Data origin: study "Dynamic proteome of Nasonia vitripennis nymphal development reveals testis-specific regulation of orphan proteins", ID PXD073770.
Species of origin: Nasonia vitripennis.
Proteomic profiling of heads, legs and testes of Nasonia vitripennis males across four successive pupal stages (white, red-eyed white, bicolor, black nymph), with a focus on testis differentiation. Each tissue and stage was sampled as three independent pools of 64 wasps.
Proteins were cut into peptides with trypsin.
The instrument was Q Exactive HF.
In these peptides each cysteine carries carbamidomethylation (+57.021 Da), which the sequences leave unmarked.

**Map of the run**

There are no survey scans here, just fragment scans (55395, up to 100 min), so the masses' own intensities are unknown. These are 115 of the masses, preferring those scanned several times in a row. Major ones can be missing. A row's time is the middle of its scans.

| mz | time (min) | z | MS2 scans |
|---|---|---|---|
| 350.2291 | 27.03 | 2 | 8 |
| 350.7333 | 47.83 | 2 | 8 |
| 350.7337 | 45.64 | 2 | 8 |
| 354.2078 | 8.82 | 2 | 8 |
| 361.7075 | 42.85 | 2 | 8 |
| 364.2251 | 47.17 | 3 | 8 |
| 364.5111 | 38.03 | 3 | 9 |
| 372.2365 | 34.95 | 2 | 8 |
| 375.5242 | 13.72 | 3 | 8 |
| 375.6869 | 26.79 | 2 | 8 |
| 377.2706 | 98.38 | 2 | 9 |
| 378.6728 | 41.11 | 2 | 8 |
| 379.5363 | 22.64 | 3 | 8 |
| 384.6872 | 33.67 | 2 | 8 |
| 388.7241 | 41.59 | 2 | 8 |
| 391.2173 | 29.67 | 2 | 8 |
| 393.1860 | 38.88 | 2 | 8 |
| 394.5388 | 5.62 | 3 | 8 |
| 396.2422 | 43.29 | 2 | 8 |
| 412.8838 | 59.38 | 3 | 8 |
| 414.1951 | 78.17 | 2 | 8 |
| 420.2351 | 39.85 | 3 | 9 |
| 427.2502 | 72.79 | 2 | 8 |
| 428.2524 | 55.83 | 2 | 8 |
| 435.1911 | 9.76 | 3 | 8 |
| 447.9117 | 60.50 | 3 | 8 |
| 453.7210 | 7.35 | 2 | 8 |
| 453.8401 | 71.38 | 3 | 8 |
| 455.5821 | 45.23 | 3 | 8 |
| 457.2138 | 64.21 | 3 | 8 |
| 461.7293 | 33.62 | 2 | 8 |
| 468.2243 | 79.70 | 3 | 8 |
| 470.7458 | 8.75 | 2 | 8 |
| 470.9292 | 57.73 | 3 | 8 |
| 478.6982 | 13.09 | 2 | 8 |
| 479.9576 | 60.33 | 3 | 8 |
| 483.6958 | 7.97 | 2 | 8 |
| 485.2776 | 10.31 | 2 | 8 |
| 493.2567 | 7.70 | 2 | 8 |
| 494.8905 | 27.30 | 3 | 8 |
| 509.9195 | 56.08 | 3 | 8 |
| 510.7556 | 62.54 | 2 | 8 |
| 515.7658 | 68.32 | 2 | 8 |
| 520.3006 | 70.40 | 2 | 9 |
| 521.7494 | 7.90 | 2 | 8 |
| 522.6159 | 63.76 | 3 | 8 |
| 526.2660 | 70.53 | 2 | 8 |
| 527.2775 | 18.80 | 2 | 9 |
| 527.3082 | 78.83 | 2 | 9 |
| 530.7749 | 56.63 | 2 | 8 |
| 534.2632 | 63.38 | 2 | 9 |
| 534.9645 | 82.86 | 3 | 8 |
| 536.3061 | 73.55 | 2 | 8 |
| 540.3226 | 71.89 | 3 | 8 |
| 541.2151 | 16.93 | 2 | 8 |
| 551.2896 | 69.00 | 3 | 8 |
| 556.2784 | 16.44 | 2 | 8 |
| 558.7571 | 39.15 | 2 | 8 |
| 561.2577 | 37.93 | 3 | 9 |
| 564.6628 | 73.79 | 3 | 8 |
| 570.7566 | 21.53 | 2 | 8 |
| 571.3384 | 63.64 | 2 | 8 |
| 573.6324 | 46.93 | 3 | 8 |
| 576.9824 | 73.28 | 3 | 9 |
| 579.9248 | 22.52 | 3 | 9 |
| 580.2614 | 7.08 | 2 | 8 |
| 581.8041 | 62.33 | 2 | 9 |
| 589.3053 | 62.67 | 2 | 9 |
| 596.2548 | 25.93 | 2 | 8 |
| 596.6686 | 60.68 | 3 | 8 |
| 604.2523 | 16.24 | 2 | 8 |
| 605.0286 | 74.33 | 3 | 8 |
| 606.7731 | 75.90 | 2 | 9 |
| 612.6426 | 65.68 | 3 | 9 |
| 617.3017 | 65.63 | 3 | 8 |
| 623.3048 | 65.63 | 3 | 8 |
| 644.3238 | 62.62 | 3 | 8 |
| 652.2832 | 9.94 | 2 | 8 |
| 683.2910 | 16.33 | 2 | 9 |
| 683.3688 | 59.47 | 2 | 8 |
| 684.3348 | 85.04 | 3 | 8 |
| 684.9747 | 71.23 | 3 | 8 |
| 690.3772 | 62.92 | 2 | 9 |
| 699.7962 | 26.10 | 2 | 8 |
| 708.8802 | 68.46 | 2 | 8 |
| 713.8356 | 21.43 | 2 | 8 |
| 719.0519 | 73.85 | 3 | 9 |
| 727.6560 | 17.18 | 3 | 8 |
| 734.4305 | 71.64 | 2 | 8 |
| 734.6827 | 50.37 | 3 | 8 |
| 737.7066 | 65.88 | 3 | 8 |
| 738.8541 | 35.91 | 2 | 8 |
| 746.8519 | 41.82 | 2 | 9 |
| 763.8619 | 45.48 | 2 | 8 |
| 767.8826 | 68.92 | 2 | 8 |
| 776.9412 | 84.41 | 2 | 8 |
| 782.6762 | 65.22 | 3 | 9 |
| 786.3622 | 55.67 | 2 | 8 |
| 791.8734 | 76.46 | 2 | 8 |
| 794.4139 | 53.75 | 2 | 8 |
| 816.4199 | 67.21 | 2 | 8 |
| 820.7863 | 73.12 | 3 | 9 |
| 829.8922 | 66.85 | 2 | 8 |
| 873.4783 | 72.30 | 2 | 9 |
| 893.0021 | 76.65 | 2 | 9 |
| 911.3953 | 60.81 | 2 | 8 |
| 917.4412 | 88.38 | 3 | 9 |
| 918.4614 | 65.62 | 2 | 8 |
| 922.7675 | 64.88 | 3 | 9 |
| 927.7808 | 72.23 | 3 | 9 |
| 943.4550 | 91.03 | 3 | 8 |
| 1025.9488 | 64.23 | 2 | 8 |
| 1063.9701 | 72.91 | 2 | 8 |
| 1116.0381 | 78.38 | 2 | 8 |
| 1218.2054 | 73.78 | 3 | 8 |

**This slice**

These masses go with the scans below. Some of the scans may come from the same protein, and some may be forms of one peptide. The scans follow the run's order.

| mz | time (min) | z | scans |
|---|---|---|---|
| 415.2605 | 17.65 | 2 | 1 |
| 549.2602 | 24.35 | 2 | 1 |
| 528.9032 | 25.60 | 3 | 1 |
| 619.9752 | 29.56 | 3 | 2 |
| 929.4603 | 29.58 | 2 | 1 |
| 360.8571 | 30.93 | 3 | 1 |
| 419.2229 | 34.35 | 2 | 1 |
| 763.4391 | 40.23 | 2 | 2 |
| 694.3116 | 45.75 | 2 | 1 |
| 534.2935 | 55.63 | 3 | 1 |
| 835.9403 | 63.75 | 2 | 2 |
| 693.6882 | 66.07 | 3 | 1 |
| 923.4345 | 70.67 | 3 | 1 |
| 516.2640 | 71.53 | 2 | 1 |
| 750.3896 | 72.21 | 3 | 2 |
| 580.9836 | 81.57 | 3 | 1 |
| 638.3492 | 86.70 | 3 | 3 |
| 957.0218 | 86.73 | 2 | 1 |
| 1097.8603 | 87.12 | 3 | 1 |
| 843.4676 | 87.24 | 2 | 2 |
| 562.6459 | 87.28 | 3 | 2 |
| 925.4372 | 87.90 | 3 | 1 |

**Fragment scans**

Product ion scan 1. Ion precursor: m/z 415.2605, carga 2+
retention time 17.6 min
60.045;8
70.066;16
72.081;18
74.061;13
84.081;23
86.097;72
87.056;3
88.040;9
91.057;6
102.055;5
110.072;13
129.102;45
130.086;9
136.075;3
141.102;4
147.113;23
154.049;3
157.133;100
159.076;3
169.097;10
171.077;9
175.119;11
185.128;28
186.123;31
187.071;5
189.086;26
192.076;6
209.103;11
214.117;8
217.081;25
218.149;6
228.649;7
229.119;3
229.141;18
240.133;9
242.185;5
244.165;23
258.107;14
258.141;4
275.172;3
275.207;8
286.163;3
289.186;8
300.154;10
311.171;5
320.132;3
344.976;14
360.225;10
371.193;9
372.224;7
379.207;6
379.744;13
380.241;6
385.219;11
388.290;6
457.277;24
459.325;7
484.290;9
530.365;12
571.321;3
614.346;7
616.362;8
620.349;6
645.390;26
Annotated peaks:
ion	m/z
y1	147.113
y2	275.207
y3	388.290
y4	459.325
y5	530.365
y6	645.390
y7^2+	379.744
b2	185.128
b3	300.154
b4	371.193
y1-18	129.102
y1-17	130.086
a2	157.133
DAA internal	258.107
Imm-K-17	84.081
Imm-L/I	86.097
Imm-D	88.040
Suggested sequence: ALDAALKK 0.99

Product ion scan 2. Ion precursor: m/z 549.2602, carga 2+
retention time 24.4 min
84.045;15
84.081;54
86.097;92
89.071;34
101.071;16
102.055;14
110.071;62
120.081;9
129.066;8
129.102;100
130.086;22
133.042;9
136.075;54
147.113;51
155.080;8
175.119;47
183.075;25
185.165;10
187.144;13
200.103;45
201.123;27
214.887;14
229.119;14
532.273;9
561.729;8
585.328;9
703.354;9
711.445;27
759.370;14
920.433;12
Annotated peaks: none made
Suggested sequence: no reliable match

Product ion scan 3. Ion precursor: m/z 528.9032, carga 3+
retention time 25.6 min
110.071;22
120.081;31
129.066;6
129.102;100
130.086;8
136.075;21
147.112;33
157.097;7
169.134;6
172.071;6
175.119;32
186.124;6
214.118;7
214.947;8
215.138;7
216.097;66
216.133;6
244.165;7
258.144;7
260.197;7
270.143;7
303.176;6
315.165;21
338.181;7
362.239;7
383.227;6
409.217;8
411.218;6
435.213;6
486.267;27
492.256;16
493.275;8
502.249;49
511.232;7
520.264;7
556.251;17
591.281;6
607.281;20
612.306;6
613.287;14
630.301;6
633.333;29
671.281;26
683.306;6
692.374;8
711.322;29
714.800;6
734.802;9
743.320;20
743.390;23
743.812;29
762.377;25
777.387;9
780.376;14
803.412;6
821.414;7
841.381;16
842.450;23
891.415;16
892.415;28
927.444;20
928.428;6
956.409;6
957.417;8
Annotated peaks:
ion	m/z
y1	175.119
y2	338.181
y3	409.217
y4	556.251
y5	671.281
y7	841.381
y8	956.409
y12^2+	714.800
y13^2+	743.320
b2	157.097
y4-64	492.256
y5-64	607.281
y7-64	777.387
y8-64	892.415
y13-17^2+	734.802
a2	129.102
Imm-Y	136.075
Suggested sequence: VGNDDKDGIDM[Oxidation]AYR 0.99

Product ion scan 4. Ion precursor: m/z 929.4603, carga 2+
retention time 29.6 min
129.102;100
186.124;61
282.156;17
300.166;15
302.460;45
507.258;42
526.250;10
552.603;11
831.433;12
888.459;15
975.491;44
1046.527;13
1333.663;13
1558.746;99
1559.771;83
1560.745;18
Annotated peaks:
ion	m/z
y4	507.258
y7	831.433
y8	888.459
y9	975.491
y10	1046.527
y15	1558.746
b4	300.166
y1-18	129.102
b4-18	282.156
GK internal	186.124
Suggested sequence: GGGKPESAQASGPNISCLK 0.90

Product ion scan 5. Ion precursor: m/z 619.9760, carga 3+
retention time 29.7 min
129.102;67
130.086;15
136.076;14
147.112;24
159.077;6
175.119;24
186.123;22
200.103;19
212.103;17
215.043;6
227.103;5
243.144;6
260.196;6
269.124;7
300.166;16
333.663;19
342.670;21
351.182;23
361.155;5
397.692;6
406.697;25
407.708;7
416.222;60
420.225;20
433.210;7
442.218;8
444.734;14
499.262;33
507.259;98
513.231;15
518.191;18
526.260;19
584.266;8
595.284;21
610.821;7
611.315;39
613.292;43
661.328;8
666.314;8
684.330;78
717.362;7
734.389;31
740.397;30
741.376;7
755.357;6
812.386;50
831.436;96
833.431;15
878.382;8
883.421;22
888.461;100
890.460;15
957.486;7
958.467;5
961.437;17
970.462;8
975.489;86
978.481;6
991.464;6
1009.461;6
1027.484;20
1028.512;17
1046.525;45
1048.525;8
The same neutral mass as scan 4, at another charge and at about the same time. Shared peaks include scan 4's b4, y4, y7, y8, y9 and y10.
Annotated peaks:
ion	m/z
y1	147.112
y2	260.196
y3	420.225
y4	507.259
y6	734.389
y7	831.436
y7^2+	416.222
y8	888.461
y8^2+	444.734
y9	975.489
y10	1046.525
b4	300.166
b6	526.260
b7	613.292
b8	684.330
b8^2+	342.670
b9	812.386
b9^2+	406.697
b10	883.421
b10^2+	442.218
b11	970.462
b12	1027.484
y1-18	129.102
y1-17	130.086
y6-17	717.362
y7-17^2+	407.708
y9-18	957.486
y9-17	958.467
y10-18	1028.512
b7-18	595.284
b8-18	666.314
b8-18^2+	333.663
b9-18^2+	397.692
b10-18^2+	433.210
b12-18	1009.461
SA internal	159.077
GK internal	186.123
AQ internal	200.103
PN internal	212.103
PE internal	227.103
GGK internal	243.144
GPN internal	269.124
ISC internal	361.155
PESAQ internal	513.231
PESAQA internal	584.266
Suggested sequence: GGGKPESAQASGPNISCLK 0.99

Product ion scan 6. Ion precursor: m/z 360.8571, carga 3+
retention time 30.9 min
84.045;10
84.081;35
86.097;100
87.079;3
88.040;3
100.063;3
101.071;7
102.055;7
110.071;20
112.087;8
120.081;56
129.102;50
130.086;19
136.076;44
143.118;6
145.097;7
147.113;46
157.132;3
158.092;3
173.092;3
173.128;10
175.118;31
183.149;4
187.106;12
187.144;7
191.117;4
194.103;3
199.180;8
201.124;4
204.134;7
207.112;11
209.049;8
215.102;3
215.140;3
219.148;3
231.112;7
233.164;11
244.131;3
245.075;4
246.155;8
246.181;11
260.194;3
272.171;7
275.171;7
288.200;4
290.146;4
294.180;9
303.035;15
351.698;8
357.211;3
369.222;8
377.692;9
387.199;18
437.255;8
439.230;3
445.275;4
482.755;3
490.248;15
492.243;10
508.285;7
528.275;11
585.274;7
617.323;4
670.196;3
Annotated peaks:
ion	m/z
y1	147.113
y2	246.181
y4	490.248
b2	244.131
b3^2+	173.092
b4	492.243
y1-18	129.102
y1-17	130.086
y3-18	357.211
a1	88.040
Imm-E-18	84.045
Imm-K-17	84.081
Imm-E	102.055
Imm-F	120.081
Suggested sequence: DKTFVDEVK 0.99

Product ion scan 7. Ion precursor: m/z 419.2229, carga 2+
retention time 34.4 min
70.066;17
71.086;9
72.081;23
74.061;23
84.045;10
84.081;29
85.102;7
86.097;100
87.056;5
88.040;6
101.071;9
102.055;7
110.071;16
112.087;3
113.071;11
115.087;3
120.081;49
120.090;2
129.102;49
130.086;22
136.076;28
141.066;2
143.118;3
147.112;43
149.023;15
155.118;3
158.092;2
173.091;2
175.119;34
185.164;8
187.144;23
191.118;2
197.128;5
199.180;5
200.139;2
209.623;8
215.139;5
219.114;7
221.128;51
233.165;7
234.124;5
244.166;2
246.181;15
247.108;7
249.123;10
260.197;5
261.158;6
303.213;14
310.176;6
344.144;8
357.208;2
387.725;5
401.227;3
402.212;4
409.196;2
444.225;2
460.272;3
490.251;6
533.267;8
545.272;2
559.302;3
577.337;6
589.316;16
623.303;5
Relative to scan 6, this peptide measures about 243.12 Da lighter. The peaks in common include that scan's y1, y2 and y4. Shifted by that mass: scan 6's b4 to 249.123 (b2 here).
Annotated peaks:
ion	m/z
y1	147.112
y2	246.181
y4	490.251
y5	589.316
b2	249.123
y1-18	129.102
y1-17	130.086
y3-18	357.208
a1	74.061
a2	221.128
VDE internal	344.144
Imm-V	72.081
Imm-E-18	84.045
Imm-K-17	84.081
Imm-D	88.040
Imm-E	102.055
Imm-F	120.081
Suggested sequence: TFVDEVK 0.98

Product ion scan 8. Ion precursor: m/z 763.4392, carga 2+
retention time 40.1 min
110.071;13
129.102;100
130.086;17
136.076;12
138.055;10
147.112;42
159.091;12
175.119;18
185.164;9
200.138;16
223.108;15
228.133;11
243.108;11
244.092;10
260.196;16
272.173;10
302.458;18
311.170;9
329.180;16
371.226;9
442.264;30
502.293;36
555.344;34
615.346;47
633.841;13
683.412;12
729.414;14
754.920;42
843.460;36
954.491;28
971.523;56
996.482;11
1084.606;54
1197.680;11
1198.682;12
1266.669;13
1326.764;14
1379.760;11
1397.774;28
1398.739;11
Annotated peaks:
ion	m/z
y1	147.112
y2	260.196
y4	502.293
y6	729.414
y7	843.460
y8	971.523
y9	1084.606
y10	1197.680
y12	1397.774
b2	200.138
b3	329.180
b4	442.264
b5	555.344
b6	683.412
b11	1266.669
b11^2+	633.841
b12	1379.760
y1-18	129.102
y1-17	130.086
y3-17	371.226
y8-17	954.491
b3-18	311.170
precursor-17^2+	754.920
NL internal	228.133
QN internal	243.108
y10 M+1	1198.682
Suggested sequence: KAELLQNNLNQIK 0.99

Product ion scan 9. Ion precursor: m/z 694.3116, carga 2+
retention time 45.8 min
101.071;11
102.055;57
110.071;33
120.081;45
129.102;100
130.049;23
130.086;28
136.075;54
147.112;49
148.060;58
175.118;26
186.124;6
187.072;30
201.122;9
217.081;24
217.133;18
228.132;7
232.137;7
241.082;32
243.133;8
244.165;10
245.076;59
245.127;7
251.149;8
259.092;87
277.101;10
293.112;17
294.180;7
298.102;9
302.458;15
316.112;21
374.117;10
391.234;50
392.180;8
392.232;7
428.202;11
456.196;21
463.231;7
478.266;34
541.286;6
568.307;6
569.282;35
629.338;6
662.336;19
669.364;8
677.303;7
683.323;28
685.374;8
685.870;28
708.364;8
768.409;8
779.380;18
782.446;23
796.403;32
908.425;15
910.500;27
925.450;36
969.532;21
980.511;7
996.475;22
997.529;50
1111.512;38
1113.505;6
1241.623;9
Annotated peaks:
ion	m/z
y1	148.060
y2	277.101
b4	456.196
b5	569.282
b6	683.323
b7	796.403
b8	925.450
b8^2+	463.231
b9	996.475
b10	1111.512
y1-18	130.049
y2-18	259.092
y3-18	374.117
b7-17	779.380
b8-17	908.425
a4	428.202
a5	541.286
a7	768.409
EAD-18 internal	298.102
EAD internal	316.112
Imm-E	102.055
Imm-H	110.071
Imm-F	120.081
Suggested sequence: FGNHINLEADEE 0.99

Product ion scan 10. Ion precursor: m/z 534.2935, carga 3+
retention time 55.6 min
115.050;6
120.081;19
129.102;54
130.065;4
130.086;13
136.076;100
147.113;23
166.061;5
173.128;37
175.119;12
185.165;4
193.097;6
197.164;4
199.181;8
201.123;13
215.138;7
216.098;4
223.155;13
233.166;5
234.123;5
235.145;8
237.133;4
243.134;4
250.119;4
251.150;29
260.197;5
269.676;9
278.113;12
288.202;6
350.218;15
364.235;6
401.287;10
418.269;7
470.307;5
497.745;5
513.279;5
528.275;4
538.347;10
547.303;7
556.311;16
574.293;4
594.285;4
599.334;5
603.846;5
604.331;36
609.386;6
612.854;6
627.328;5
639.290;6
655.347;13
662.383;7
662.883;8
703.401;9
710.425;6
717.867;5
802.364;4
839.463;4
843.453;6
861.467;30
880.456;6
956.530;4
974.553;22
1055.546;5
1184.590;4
Annotated peaks:
ion	m/z
y1	147.113
y2	260.197
y4	418.269
y5	547.303
y6	604.331
y7	703.401
y9	861.467
y10	974.553
y11^2+	556.311
y12^2+	612.854
y13^2+	662.383
b2	115.050
b3	278.113
b6	627.328
y1-18	129.102
y1-17	130.086
y4-17^2+	201.123
y9-18	843.453
y10-18	956.530
y12-18^2+	603.846
b9-18	880.456
a3	250.119
a6	599.334
TL internal	215.138
LH-28 internal	223.155
LH internal	251.150
VLH internal	350.218
LHI internal	364.235
YVLH internal	513.279
Imm-Y	136.076
y13^2+ M+1	662.883
Suggested sequence: GGYVLHIGTVGEGTLK 0.99

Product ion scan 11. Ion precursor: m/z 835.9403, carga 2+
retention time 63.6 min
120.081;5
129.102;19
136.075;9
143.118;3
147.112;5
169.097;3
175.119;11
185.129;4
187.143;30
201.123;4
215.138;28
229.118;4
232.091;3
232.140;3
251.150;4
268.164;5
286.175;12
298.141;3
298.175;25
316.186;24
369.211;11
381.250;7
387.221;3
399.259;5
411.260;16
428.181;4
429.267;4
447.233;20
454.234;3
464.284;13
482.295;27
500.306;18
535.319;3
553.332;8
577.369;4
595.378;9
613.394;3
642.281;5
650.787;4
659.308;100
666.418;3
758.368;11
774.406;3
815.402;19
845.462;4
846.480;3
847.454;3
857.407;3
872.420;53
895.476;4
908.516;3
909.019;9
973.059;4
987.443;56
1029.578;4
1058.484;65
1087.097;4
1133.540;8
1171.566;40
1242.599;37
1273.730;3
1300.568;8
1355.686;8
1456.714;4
Annotated peaks:
ion	m/z
y1	175.119
y2	232.140
y4	447.233
y6	659.308
y7	758.368
y8	815.402
y9	872.420
y10	987.443
y11	1058.484
y12	1171.566
y13	1242.599
y14	1355.686
b2	215.138
b3	316.186
b4	429.267
b5	500.306
b6	613.394
y6-17	642.281
b3-18	298.175
b4-18	411.260
b5-18	482.295
b6-18	595.378
b7-18	666.418
b10-18	895.476
a2	187.143
IA internal	185.129
TIA-18 internal	268.164
TIA internal	286.175
ITIA internal	399.259
Suggested sequence: TITIALADGGVPDNTGR 0.99

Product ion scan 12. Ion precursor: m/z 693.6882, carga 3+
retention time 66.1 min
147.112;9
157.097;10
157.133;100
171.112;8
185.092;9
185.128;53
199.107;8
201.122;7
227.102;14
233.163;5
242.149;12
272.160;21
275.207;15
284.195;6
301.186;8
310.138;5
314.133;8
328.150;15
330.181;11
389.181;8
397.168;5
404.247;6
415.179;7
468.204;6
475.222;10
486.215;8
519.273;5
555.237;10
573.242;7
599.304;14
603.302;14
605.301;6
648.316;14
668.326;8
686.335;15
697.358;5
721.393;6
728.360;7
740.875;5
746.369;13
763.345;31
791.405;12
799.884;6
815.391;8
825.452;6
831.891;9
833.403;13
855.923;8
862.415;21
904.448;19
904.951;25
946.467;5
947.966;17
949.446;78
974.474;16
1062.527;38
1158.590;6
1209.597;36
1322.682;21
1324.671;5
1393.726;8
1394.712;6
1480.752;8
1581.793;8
Annotated peaks:
ion	m/z
y1	147.112
y2	275.207
y3	404.247
y4	519.273
y5	648.316
y6	763.345
y7	862.415
y8	949.446
y8^2+	475.222
y9	1062.527
y10	1209.597
y10^2+	605.301
y11	1322.682
y12	1393.726
y12^2+	697.358
y13	1480.752
y13^2+	740.875
y14	1581.793
y14^2+	791.405
y15^2+	855.923
y16^2+	904.448
y16^3+	603.302
y17^2+	947.966
b2	185.128
b3	272.160
b6	599.304
b7	686.335
b7-18	668.326
a2	157.133
SP-28 internal	157.097
SP internal	185.092
PE-28 internal	199.107
IS internal	201.122
PE internal	227.102
PET-18 internal	310.138
SPE internal	314.133
PET internal	328.150
SPET internal	415.179
PETSA internal	486.215
y16^2+ M+1	904.951
Suggested sequence: AISPETSALFISVDEDEKK 0.99

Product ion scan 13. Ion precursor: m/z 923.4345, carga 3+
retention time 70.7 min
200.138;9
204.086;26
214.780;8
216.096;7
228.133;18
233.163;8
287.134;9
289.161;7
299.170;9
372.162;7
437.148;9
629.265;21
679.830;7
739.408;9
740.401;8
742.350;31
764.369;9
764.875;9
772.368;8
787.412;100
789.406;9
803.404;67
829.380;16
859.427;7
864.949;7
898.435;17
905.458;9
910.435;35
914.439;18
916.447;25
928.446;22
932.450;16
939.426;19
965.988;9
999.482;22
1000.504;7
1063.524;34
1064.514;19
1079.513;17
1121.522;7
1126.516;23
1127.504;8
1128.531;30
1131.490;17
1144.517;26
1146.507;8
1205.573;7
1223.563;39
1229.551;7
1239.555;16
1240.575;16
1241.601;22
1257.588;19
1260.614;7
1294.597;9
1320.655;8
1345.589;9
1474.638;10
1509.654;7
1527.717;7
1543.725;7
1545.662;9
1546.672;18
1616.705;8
Annotated peaks: none made
Suggested sequence: none found
Some peaks fit a peptide that may have been co-isolated: AYHEQLSVSEITNACFEPANQMVK/3 at m/z 922.77, with b5 629.265, b6 742.350, y7 787.412, b7 829.380, b8 928.446, y9 1063.524, y10 1223.563, y11 1294.597

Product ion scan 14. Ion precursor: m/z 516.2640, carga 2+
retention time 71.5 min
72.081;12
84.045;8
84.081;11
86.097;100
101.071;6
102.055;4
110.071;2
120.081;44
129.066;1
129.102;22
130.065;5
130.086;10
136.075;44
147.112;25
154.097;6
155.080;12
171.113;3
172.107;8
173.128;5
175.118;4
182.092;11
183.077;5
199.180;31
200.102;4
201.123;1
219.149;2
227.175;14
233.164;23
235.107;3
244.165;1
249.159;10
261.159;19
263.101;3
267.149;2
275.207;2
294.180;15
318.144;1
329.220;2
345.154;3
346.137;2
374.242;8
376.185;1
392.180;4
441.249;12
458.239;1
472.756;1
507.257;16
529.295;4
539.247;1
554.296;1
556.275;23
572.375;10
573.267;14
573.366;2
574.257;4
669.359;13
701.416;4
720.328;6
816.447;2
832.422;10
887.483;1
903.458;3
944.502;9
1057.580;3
Annotated peaks:
ion	m/z
y1	147.112
y2	294.180
y3	441.249
y4	556.275
y5	669.359
y6	832.422
y7	903.458
b2	200.102
y1-18	129.102
y1-17	130.086
y4-17	539.247
b2-18	182.092
b2-17	183.077
b3-18	345.154
b3-17	346.137
b4-18	458.239
b5-18	573.267
b6-18	720.328
a1	101.071
a2	172.107
precursor-18^2+	507.257
AY internal	235.107
DF internal	263.101
IDF internal	376.185
YID internal	392.180
Imm-Q-17	84.045
Imm-K-17	84.081
Imm-L/I	86.097
Imm-F	120.081
Imm-Y	136.075
Suggested sequence: QAYIDFFK 0.99
Likely interfering peptide: ILFLLGADEPSIKK/3 at m/z 515.31, with b2 227.175, y2 275.207, b3 374.242, y5 572.375, y6 701.416, y7 816.447, y8 887.483, y9 944.502, y10 1057.580

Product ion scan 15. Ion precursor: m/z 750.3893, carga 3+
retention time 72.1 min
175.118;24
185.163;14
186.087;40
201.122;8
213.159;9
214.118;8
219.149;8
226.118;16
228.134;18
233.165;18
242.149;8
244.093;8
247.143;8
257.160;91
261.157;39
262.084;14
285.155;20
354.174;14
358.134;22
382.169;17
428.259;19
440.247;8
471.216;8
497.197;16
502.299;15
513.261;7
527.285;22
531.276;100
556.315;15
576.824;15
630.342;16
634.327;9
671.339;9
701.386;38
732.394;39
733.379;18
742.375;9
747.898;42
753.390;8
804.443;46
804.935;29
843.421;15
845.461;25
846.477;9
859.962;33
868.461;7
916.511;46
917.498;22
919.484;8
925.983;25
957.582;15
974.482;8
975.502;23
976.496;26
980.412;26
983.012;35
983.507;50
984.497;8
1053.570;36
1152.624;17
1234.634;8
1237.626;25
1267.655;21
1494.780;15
Annotated peaks:
ion	m/z
y2	261.157
y4	502.299
y6	732.394
y7	845.461
y8	916.511
y9	1053.570
y9^2+	527.285
y10	1152.624
y10^2+	576.824
y11	1267.655
y11^2+	634.327
y13	1494.780
y13^2+	747.898
y14^2+	804.443
y15^2+	868.461
y16^2+	925.983
y17^2+	983.012
b3	186.087
b4	285.155
y15-17^2+	859.962
y17-17^2+	974.482
b5-17	382.169
b6-17	497.197
a4	257.160
VN internal	214.118
IN internal	228.134
QI internal	242.149
DQ internal	244.093
NDQ internal	358.134
NDQI internal	471.216
y17^2+ M+1	983.507
Suggested sequence: AGGVNDQINLDVHAITELQNK 0.99

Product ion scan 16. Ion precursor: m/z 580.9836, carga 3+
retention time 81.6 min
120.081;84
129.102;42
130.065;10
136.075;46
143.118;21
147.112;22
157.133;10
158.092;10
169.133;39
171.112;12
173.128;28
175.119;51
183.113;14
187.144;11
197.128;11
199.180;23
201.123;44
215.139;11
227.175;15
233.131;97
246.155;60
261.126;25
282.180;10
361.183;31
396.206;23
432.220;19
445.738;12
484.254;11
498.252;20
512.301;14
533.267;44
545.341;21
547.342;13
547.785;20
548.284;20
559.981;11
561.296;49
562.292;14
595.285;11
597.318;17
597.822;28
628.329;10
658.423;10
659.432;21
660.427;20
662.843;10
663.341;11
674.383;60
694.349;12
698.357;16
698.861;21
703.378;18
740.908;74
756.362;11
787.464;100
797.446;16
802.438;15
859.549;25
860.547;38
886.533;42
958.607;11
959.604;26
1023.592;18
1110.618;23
Annotated peaks:
ion	m/z
y1	175.119
y3	361.183
y5	561.296
y6	674.383
y7	787.464
y8	886.533
y9	1023.592
y9^2+	512.301
y10	1110.618
y14^2+	740.908
y15^2+	797.446
b2	261.126
y1-17	158.092
b2-64	197.128
a2	233.131
Suggested sequence: M[Oxidation]LGAELSHVLLSLGER 0.99

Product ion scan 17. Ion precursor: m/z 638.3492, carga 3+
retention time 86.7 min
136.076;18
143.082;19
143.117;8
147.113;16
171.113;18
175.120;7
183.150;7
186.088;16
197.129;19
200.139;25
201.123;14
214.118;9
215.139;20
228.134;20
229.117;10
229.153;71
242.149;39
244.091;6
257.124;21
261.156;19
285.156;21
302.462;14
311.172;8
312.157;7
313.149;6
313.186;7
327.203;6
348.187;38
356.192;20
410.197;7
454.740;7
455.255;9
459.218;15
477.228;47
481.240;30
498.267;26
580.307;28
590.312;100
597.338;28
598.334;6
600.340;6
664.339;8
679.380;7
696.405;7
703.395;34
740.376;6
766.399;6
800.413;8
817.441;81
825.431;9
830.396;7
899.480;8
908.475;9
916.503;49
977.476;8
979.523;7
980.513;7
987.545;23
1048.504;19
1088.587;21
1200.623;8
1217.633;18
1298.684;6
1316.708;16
Annotated peaks:
ion	m/z
y1	147.113
y2	261.156
y3	348.187
y4	477.228
y5	590.312
y6	703.395
y7	817.441
y8	916.503
y9	987.545
y10	1088.587
y11	1217.633
y12	1316.708
b2	143.082
b3	242.149
b4	313.186
b6	498.267
b7	597.338
b8	696.405
b9	825.431
y4-18	459.218
y7-17	800.413
y8-17	899.480
y11-17	1200.623
y12-18	1298.684
b5-17	410.197
b6-17	481.240
b7-17	580.307
b8-17	679.380
b10-18	908.475
b11-18	979.523
b11-17	980.513
AV-28 internal	143.117
AV internal	171.113
AN internal	186.088
NI-28 internal	200.139
VE-28 internal	201.123
VN internal	214.118
NI internal	228.134
VE internal	229.117
ANA internal	257.124
VAN internal	285.156
VNI internal	327.203
AVAN internal	356.192
Suggested sequence: AAVANAVVETAVNIIESNK 0.99

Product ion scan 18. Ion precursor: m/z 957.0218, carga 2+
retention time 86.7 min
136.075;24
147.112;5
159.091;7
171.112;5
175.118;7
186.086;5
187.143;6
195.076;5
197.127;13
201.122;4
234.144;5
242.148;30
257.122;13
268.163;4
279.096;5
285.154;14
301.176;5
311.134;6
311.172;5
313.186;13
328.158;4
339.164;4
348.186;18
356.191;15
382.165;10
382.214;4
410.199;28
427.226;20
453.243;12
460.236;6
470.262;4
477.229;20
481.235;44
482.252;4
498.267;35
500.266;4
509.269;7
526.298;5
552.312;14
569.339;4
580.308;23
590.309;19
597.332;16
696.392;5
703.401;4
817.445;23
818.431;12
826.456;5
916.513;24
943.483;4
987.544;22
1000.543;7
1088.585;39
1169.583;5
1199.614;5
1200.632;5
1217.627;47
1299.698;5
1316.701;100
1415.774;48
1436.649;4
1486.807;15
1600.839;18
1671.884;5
The same neutral mass as scan 17, in a different charge state and at about the same time. The peaks in common include that scan's y5, y6, y7, y8, y9, y10, y11 and y12.
Annotated peaks:
ion	m/z
y1	147.112
y3	348.186
y4	477.229
y5	590.309
y6	703.401
y7	817.445
y8	916.513
y9	987.544
y10	1088.585
y11	1217.627
y12	1316.701
y13	1415.774
y14	1486.807
y15	1600.839
y16	1671.884
b3	242.148
b4	313.186
b5	427.226
b6	498.267
b7	597.332
b8	696.392
y11-18	1199.614
y11-17	1200.632
y12-17	1299.698
b5-17	410.199
b6-17	481.235
b7-17	580.308
a7	569.339
AV internal	171.112
AN internal	186.086
ANA internal	257.122
VAN internal	285.154
AVAN internal	356.191
NIIE internal	470.262
Suggested sequence: AAVANAVVETAVNIIESNK 0.99

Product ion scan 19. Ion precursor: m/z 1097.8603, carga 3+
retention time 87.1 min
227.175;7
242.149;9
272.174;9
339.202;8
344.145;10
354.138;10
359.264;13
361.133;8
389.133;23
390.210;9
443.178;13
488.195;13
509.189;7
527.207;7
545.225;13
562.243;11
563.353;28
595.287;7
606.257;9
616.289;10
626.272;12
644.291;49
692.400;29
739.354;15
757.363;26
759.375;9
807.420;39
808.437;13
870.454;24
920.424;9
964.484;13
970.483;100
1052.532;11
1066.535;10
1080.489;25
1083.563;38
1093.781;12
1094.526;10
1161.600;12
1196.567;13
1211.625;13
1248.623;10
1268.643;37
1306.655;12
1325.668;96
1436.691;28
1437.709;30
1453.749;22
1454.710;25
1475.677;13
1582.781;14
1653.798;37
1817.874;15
Annotated peaks:
ion	m/z
y3	359.264
y5	563.353
y6	692.400
y7	807.420
y8	970.483
y9	1083.563
y10	1211.625
y11	1268.643
y12	1325.668
y13	1453.749
y14	1582.781
y15	1653.798
b4	389.133
b5	488.195
b6	545.225
b7	644.291
b8	757.363
b9	870.454
b14	1475.677
y9-17	1066.535
y13-17	1436.691
b6-18	527.207
b7-18	626.272
b8-18	739.354
b12-18	1196.567
a4	361.133
a7	616.289
LL internal	227.175
QI internal	242.149
DEV internal	344.145
Suggested sequence: SGDEVGVLLDQTNFYAEQGGQIYDEGFLVK 0.99

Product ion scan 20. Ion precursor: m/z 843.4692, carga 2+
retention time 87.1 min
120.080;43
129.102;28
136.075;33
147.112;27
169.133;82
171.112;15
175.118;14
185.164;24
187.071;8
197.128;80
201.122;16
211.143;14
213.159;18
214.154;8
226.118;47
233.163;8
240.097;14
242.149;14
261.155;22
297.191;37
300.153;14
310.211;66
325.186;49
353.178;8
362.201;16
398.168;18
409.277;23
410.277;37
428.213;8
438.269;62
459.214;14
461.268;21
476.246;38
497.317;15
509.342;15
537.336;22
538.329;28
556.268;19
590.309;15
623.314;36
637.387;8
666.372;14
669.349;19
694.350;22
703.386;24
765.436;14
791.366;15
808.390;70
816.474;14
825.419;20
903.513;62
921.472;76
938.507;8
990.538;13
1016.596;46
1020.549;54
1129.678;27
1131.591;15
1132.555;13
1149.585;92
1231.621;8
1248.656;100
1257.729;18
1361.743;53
Annotated peaks:
ion	m/z
y1	147.112
y3	362.201
y4	476.246
y5	623.314
y6	694.350
y7	808.390
y8	921.472
y9	1020.549
y10	1149.585
y11	1248.656
y12	1361.743
b3	226.118
b4	325.186
b5	438.269
b6	537.336
b7	666.372
b8	765.436
y1-18	129.102
y4-17	459.214
y7-17	791.366
y10-18	1131.591
y10-17	1132.555
y11-17	1231.621
a4	297.191
a5	410.277
a6	509.342
PV-28 internal	169.133
VL-28 internal	185.164
PV internal	197.128
VL internal	213.159
PVL internal	310.211
PVLV internal	409.277
PVLVEV internal	637.387
Imm-F	120.080
Suggested sequence: GAPVLVEVLNAFNNTK 0.90

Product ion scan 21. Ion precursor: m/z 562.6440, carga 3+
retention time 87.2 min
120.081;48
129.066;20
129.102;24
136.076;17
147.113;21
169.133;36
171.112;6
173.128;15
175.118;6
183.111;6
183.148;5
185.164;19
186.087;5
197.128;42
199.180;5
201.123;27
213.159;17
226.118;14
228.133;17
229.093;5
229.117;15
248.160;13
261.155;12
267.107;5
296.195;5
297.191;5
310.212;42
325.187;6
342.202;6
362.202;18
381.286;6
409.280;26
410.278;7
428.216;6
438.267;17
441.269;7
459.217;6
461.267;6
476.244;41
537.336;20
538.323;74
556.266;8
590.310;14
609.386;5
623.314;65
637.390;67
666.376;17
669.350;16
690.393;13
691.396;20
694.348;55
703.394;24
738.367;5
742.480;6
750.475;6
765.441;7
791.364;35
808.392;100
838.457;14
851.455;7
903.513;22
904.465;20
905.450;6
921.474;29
The same neutral mass as scan 20, at another charge and at about the same time. The peaks in common include scan 20's b8, y1, y3, y4, y5, y6, y7 and y8.
Annotated peaks:
ion	m/z
y1	147.113
y2	248.160
y3	362.202
y4	476.244
y5	623.314
y6	694.348
y7	808.392
y8	921.474
b2	129.066
b3	226.118
b4	325.187
b5	438.267
b6	537.336
b7	666.376
b8	765.441
y1-18	129.102
y4-17	459.217
y7-17	791.364
y8-17	904.465
a4	297.191
PV-28 internal	169.133
VL-28 internal	185.164
NA internal	186.087
PV internal	197.128
VE-28 internal	201.123
VL internal	213.159
LN internal	228.133
NN internal	229.093
VE internal	229.117
PVL internal	310.212
LVE internal	342.202
PVLV internal	409.280
VLVE internal	441.269
PVLVE internal	538.323
PVLVEV internal	637.390
Imm-F	120.081
Suggested sequence: GAPVLVEVLNAFNNTK 0.99

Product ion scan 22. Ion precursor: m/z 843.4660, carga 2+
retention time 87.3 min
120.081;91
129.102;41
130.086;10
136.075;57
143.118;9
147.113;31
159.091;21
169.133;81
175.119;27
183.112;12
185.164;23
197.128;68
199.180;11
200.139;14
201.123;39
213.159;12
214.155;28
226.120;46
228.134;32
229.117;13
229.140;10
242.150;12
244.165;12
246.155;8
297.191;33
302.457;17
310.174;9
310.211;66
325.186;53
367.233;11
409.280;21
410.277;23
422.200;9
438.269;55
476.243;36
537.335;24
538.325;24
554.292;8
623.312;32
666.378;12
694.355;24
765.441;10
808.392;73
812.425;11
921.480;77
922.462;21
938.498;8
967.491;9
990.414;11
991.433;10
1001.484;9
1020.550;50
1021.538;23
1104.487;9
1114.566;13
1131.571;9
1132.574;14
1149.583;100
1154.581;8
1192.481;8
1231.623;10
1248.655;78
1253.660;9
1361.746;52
Same precursor as scan 20 and at about the same time. The peaks in common include scan 20's y5, y6, y7, y8, y9, y10, y11 and y12.
Annotated peaks:
ion	m/z
y1	147.113
y4	476.243
y5	623.312
y6	694.355
y7	808.392
y8	921.480
y9	1020.550
y10	1149.583
y11	1248.655
y12	1361.746
b3	226.120
b4	325.186
b5	438.269
b6	537.335
b7	666.378
b8	765.441
y1-18	129.102
y1-17	130.086
y10-18	1131.571
y10-17	1132.574
y11-17	1231.623
a4	297.191
a5	410.277
PV-28 internal	169.133
VL-28 internal	185.164
PV internal	197.128
LN-28 internal	200.139
VE-28 internal	201.123
VL internal	213.159
LN internal	228.134
VE internal	229.117
PVL internal	310.211
PVLV internal	409.280
PVLVE internal	538.325
Imm-F	120.081
Suggested sequence: GAPVLVEVLNAFNNTK 0.99

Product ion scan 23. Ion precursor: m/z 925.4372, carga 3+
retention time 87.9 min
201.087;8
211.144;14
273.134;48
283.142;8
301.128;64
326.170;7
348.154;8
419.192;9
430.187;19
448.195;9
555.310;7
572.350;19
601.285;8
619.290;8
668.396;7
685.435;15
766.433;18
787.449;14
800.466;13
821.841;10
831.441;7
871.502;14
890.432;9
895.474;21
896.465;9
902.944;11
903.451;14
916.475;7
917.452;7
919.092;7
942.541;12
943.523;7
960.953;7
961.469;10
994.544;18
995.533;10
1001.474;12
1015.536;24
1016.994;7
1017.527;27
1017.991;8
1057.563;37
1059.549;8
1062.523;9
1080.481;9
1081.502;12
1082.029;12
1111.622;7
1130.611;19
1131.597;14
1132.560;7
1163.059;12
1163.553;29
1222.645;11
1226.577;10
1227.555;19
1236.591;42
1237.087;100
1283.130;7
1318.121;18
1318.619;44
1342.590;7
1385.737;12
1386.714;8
Annotated peaks:
ion	m/z
y5	572.350
y6	685.435
y7	800.466
y8	871.502
y9	942.541
y10	1057.563
b2	201.087
b3	348.154
b4	419.192
precursor-18^3+	919.092
Suggested sequence: AEFAFSIYDADGSN[Deamidated]NIDAADLGNLLR selected as M+1 0.50; or AEFAFSIYDADGSNN[Deamidated]IDAADLGNLLR selected as M+1 0.35

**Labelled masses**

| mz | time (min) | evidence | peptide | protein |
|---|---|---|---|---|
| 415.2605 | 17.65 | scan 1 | ALDAALKK | Alanine--tRNA ligase (A0A7M7QGL2) |
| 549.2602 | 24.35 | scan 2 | unlabelled | - |
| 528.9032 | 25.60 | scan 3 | VGNDDKDGIDM[Oxidation]AYR | Alanine--tRNA ligase (A0A7M7QGL2) |
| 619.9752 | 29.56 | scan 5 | GGGKPESAQASGPNISCLK | Alanine--tRNA ligase (A0A7M7QGL2) |
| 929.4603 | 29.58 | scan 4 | GGGKPESAQASGPNISCLK | Alanine--tRNA ligase (A0A7M7QGL2) |
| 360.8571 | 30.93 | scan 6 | DKTFVDEVK | Alanine--tRNA ligase (A0A7M7QGL2) |
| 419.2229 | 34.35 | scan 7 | TFVDEVK | Alanine--tRNA ligase (A0A7M7QGL2) |
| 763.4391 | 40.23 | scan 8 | KAELLQNNLNQIK | Alanine--tRNA ligase (A0A7M7QGL2) |
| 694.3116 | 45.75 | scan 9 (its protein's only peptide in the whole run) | FGNHINLEADEE | Prefoldin subunit 4 (A0A7M7G210) (rests on one peptide) |
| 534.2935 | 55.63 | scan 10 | GGYVLHIGTVGEGTLK | Alanine--tRNA ligase (A0A7M7QGL2) |
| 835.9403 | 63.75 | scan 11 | TITIALADGGVPDNTGR | Alanine--tRNA ligase (A0A7M7QGL2) |
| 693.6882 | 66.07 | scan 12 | AISPETSALFISVDEDEKK | Alanine--tRNA ligase (A0A7M7QGL2) |
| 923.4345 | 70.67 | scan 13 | unlabelled | - |
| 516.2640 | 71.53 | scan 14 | QAYIDFFK | Alanine--tRNA ligase (A0A7M7QGL2) |
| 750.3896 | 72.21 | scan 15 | AGGVNDQINLDVHAITELQNK | Alanine--tRNA ligase (A0A7M7QGL2) |
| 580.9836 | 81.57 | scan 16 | M[Oxidation]LGAELSHVLLSLGER | Myosin light chain alkali (A0A7M7HFB4) |
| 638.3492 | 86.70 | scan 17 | AAVANAVVETAVNIIESNK | Alanine--tRNA ligase (A0A7M7QGL2) |
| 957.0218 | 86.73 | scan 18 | AAVANAVVETAVNIIESNK | Alanine--tRNA ligase (A0A7M7QGL2) |
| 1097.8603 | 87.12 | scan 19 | SGDEVGVLLDQTNFYAEQGGQIYDEGFLVK | Alanine--tRNA ligase (A0A7M7QGL2) |
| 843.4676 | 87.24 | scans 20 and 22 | GAPVLVEVLNAFNNTK | Alanine--tRNA ligase (A0A7M7QGL2) |
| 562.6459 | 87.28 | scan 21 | GAPVLVEVLNAFNNTK | Alanine--tRNA ligase (A0A7M7QGL2) |
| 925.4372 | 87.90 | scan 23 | AEFAFSIYDADGSN[Deamidated]NIDAADLGNLLR selected as M+1 (uncertain) | Myosin light chain alkali (A0A7M7HFB4) |

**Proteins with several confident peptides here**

- Scans 1, 3, 4, 5, 6, 7, 8, 10, 11, 12, 14, 15, 17, 18, 19, 20, 21 and 22: 14 peptides of Alanine--tRNA ligase (A0A7M7QGL2). These scans cover residues 11-18, 282-295, 303-319, 455-475, 514-552, 569-584, 767-779, 838-880, 883-901 and 934-952 of its 1180 residues.
- Scans 16 and 23: 2 peptides of Myosin light chain alkali (A0A7M7HFB4). These scans cover residues 12-37 and 101-116 of its 150 residues.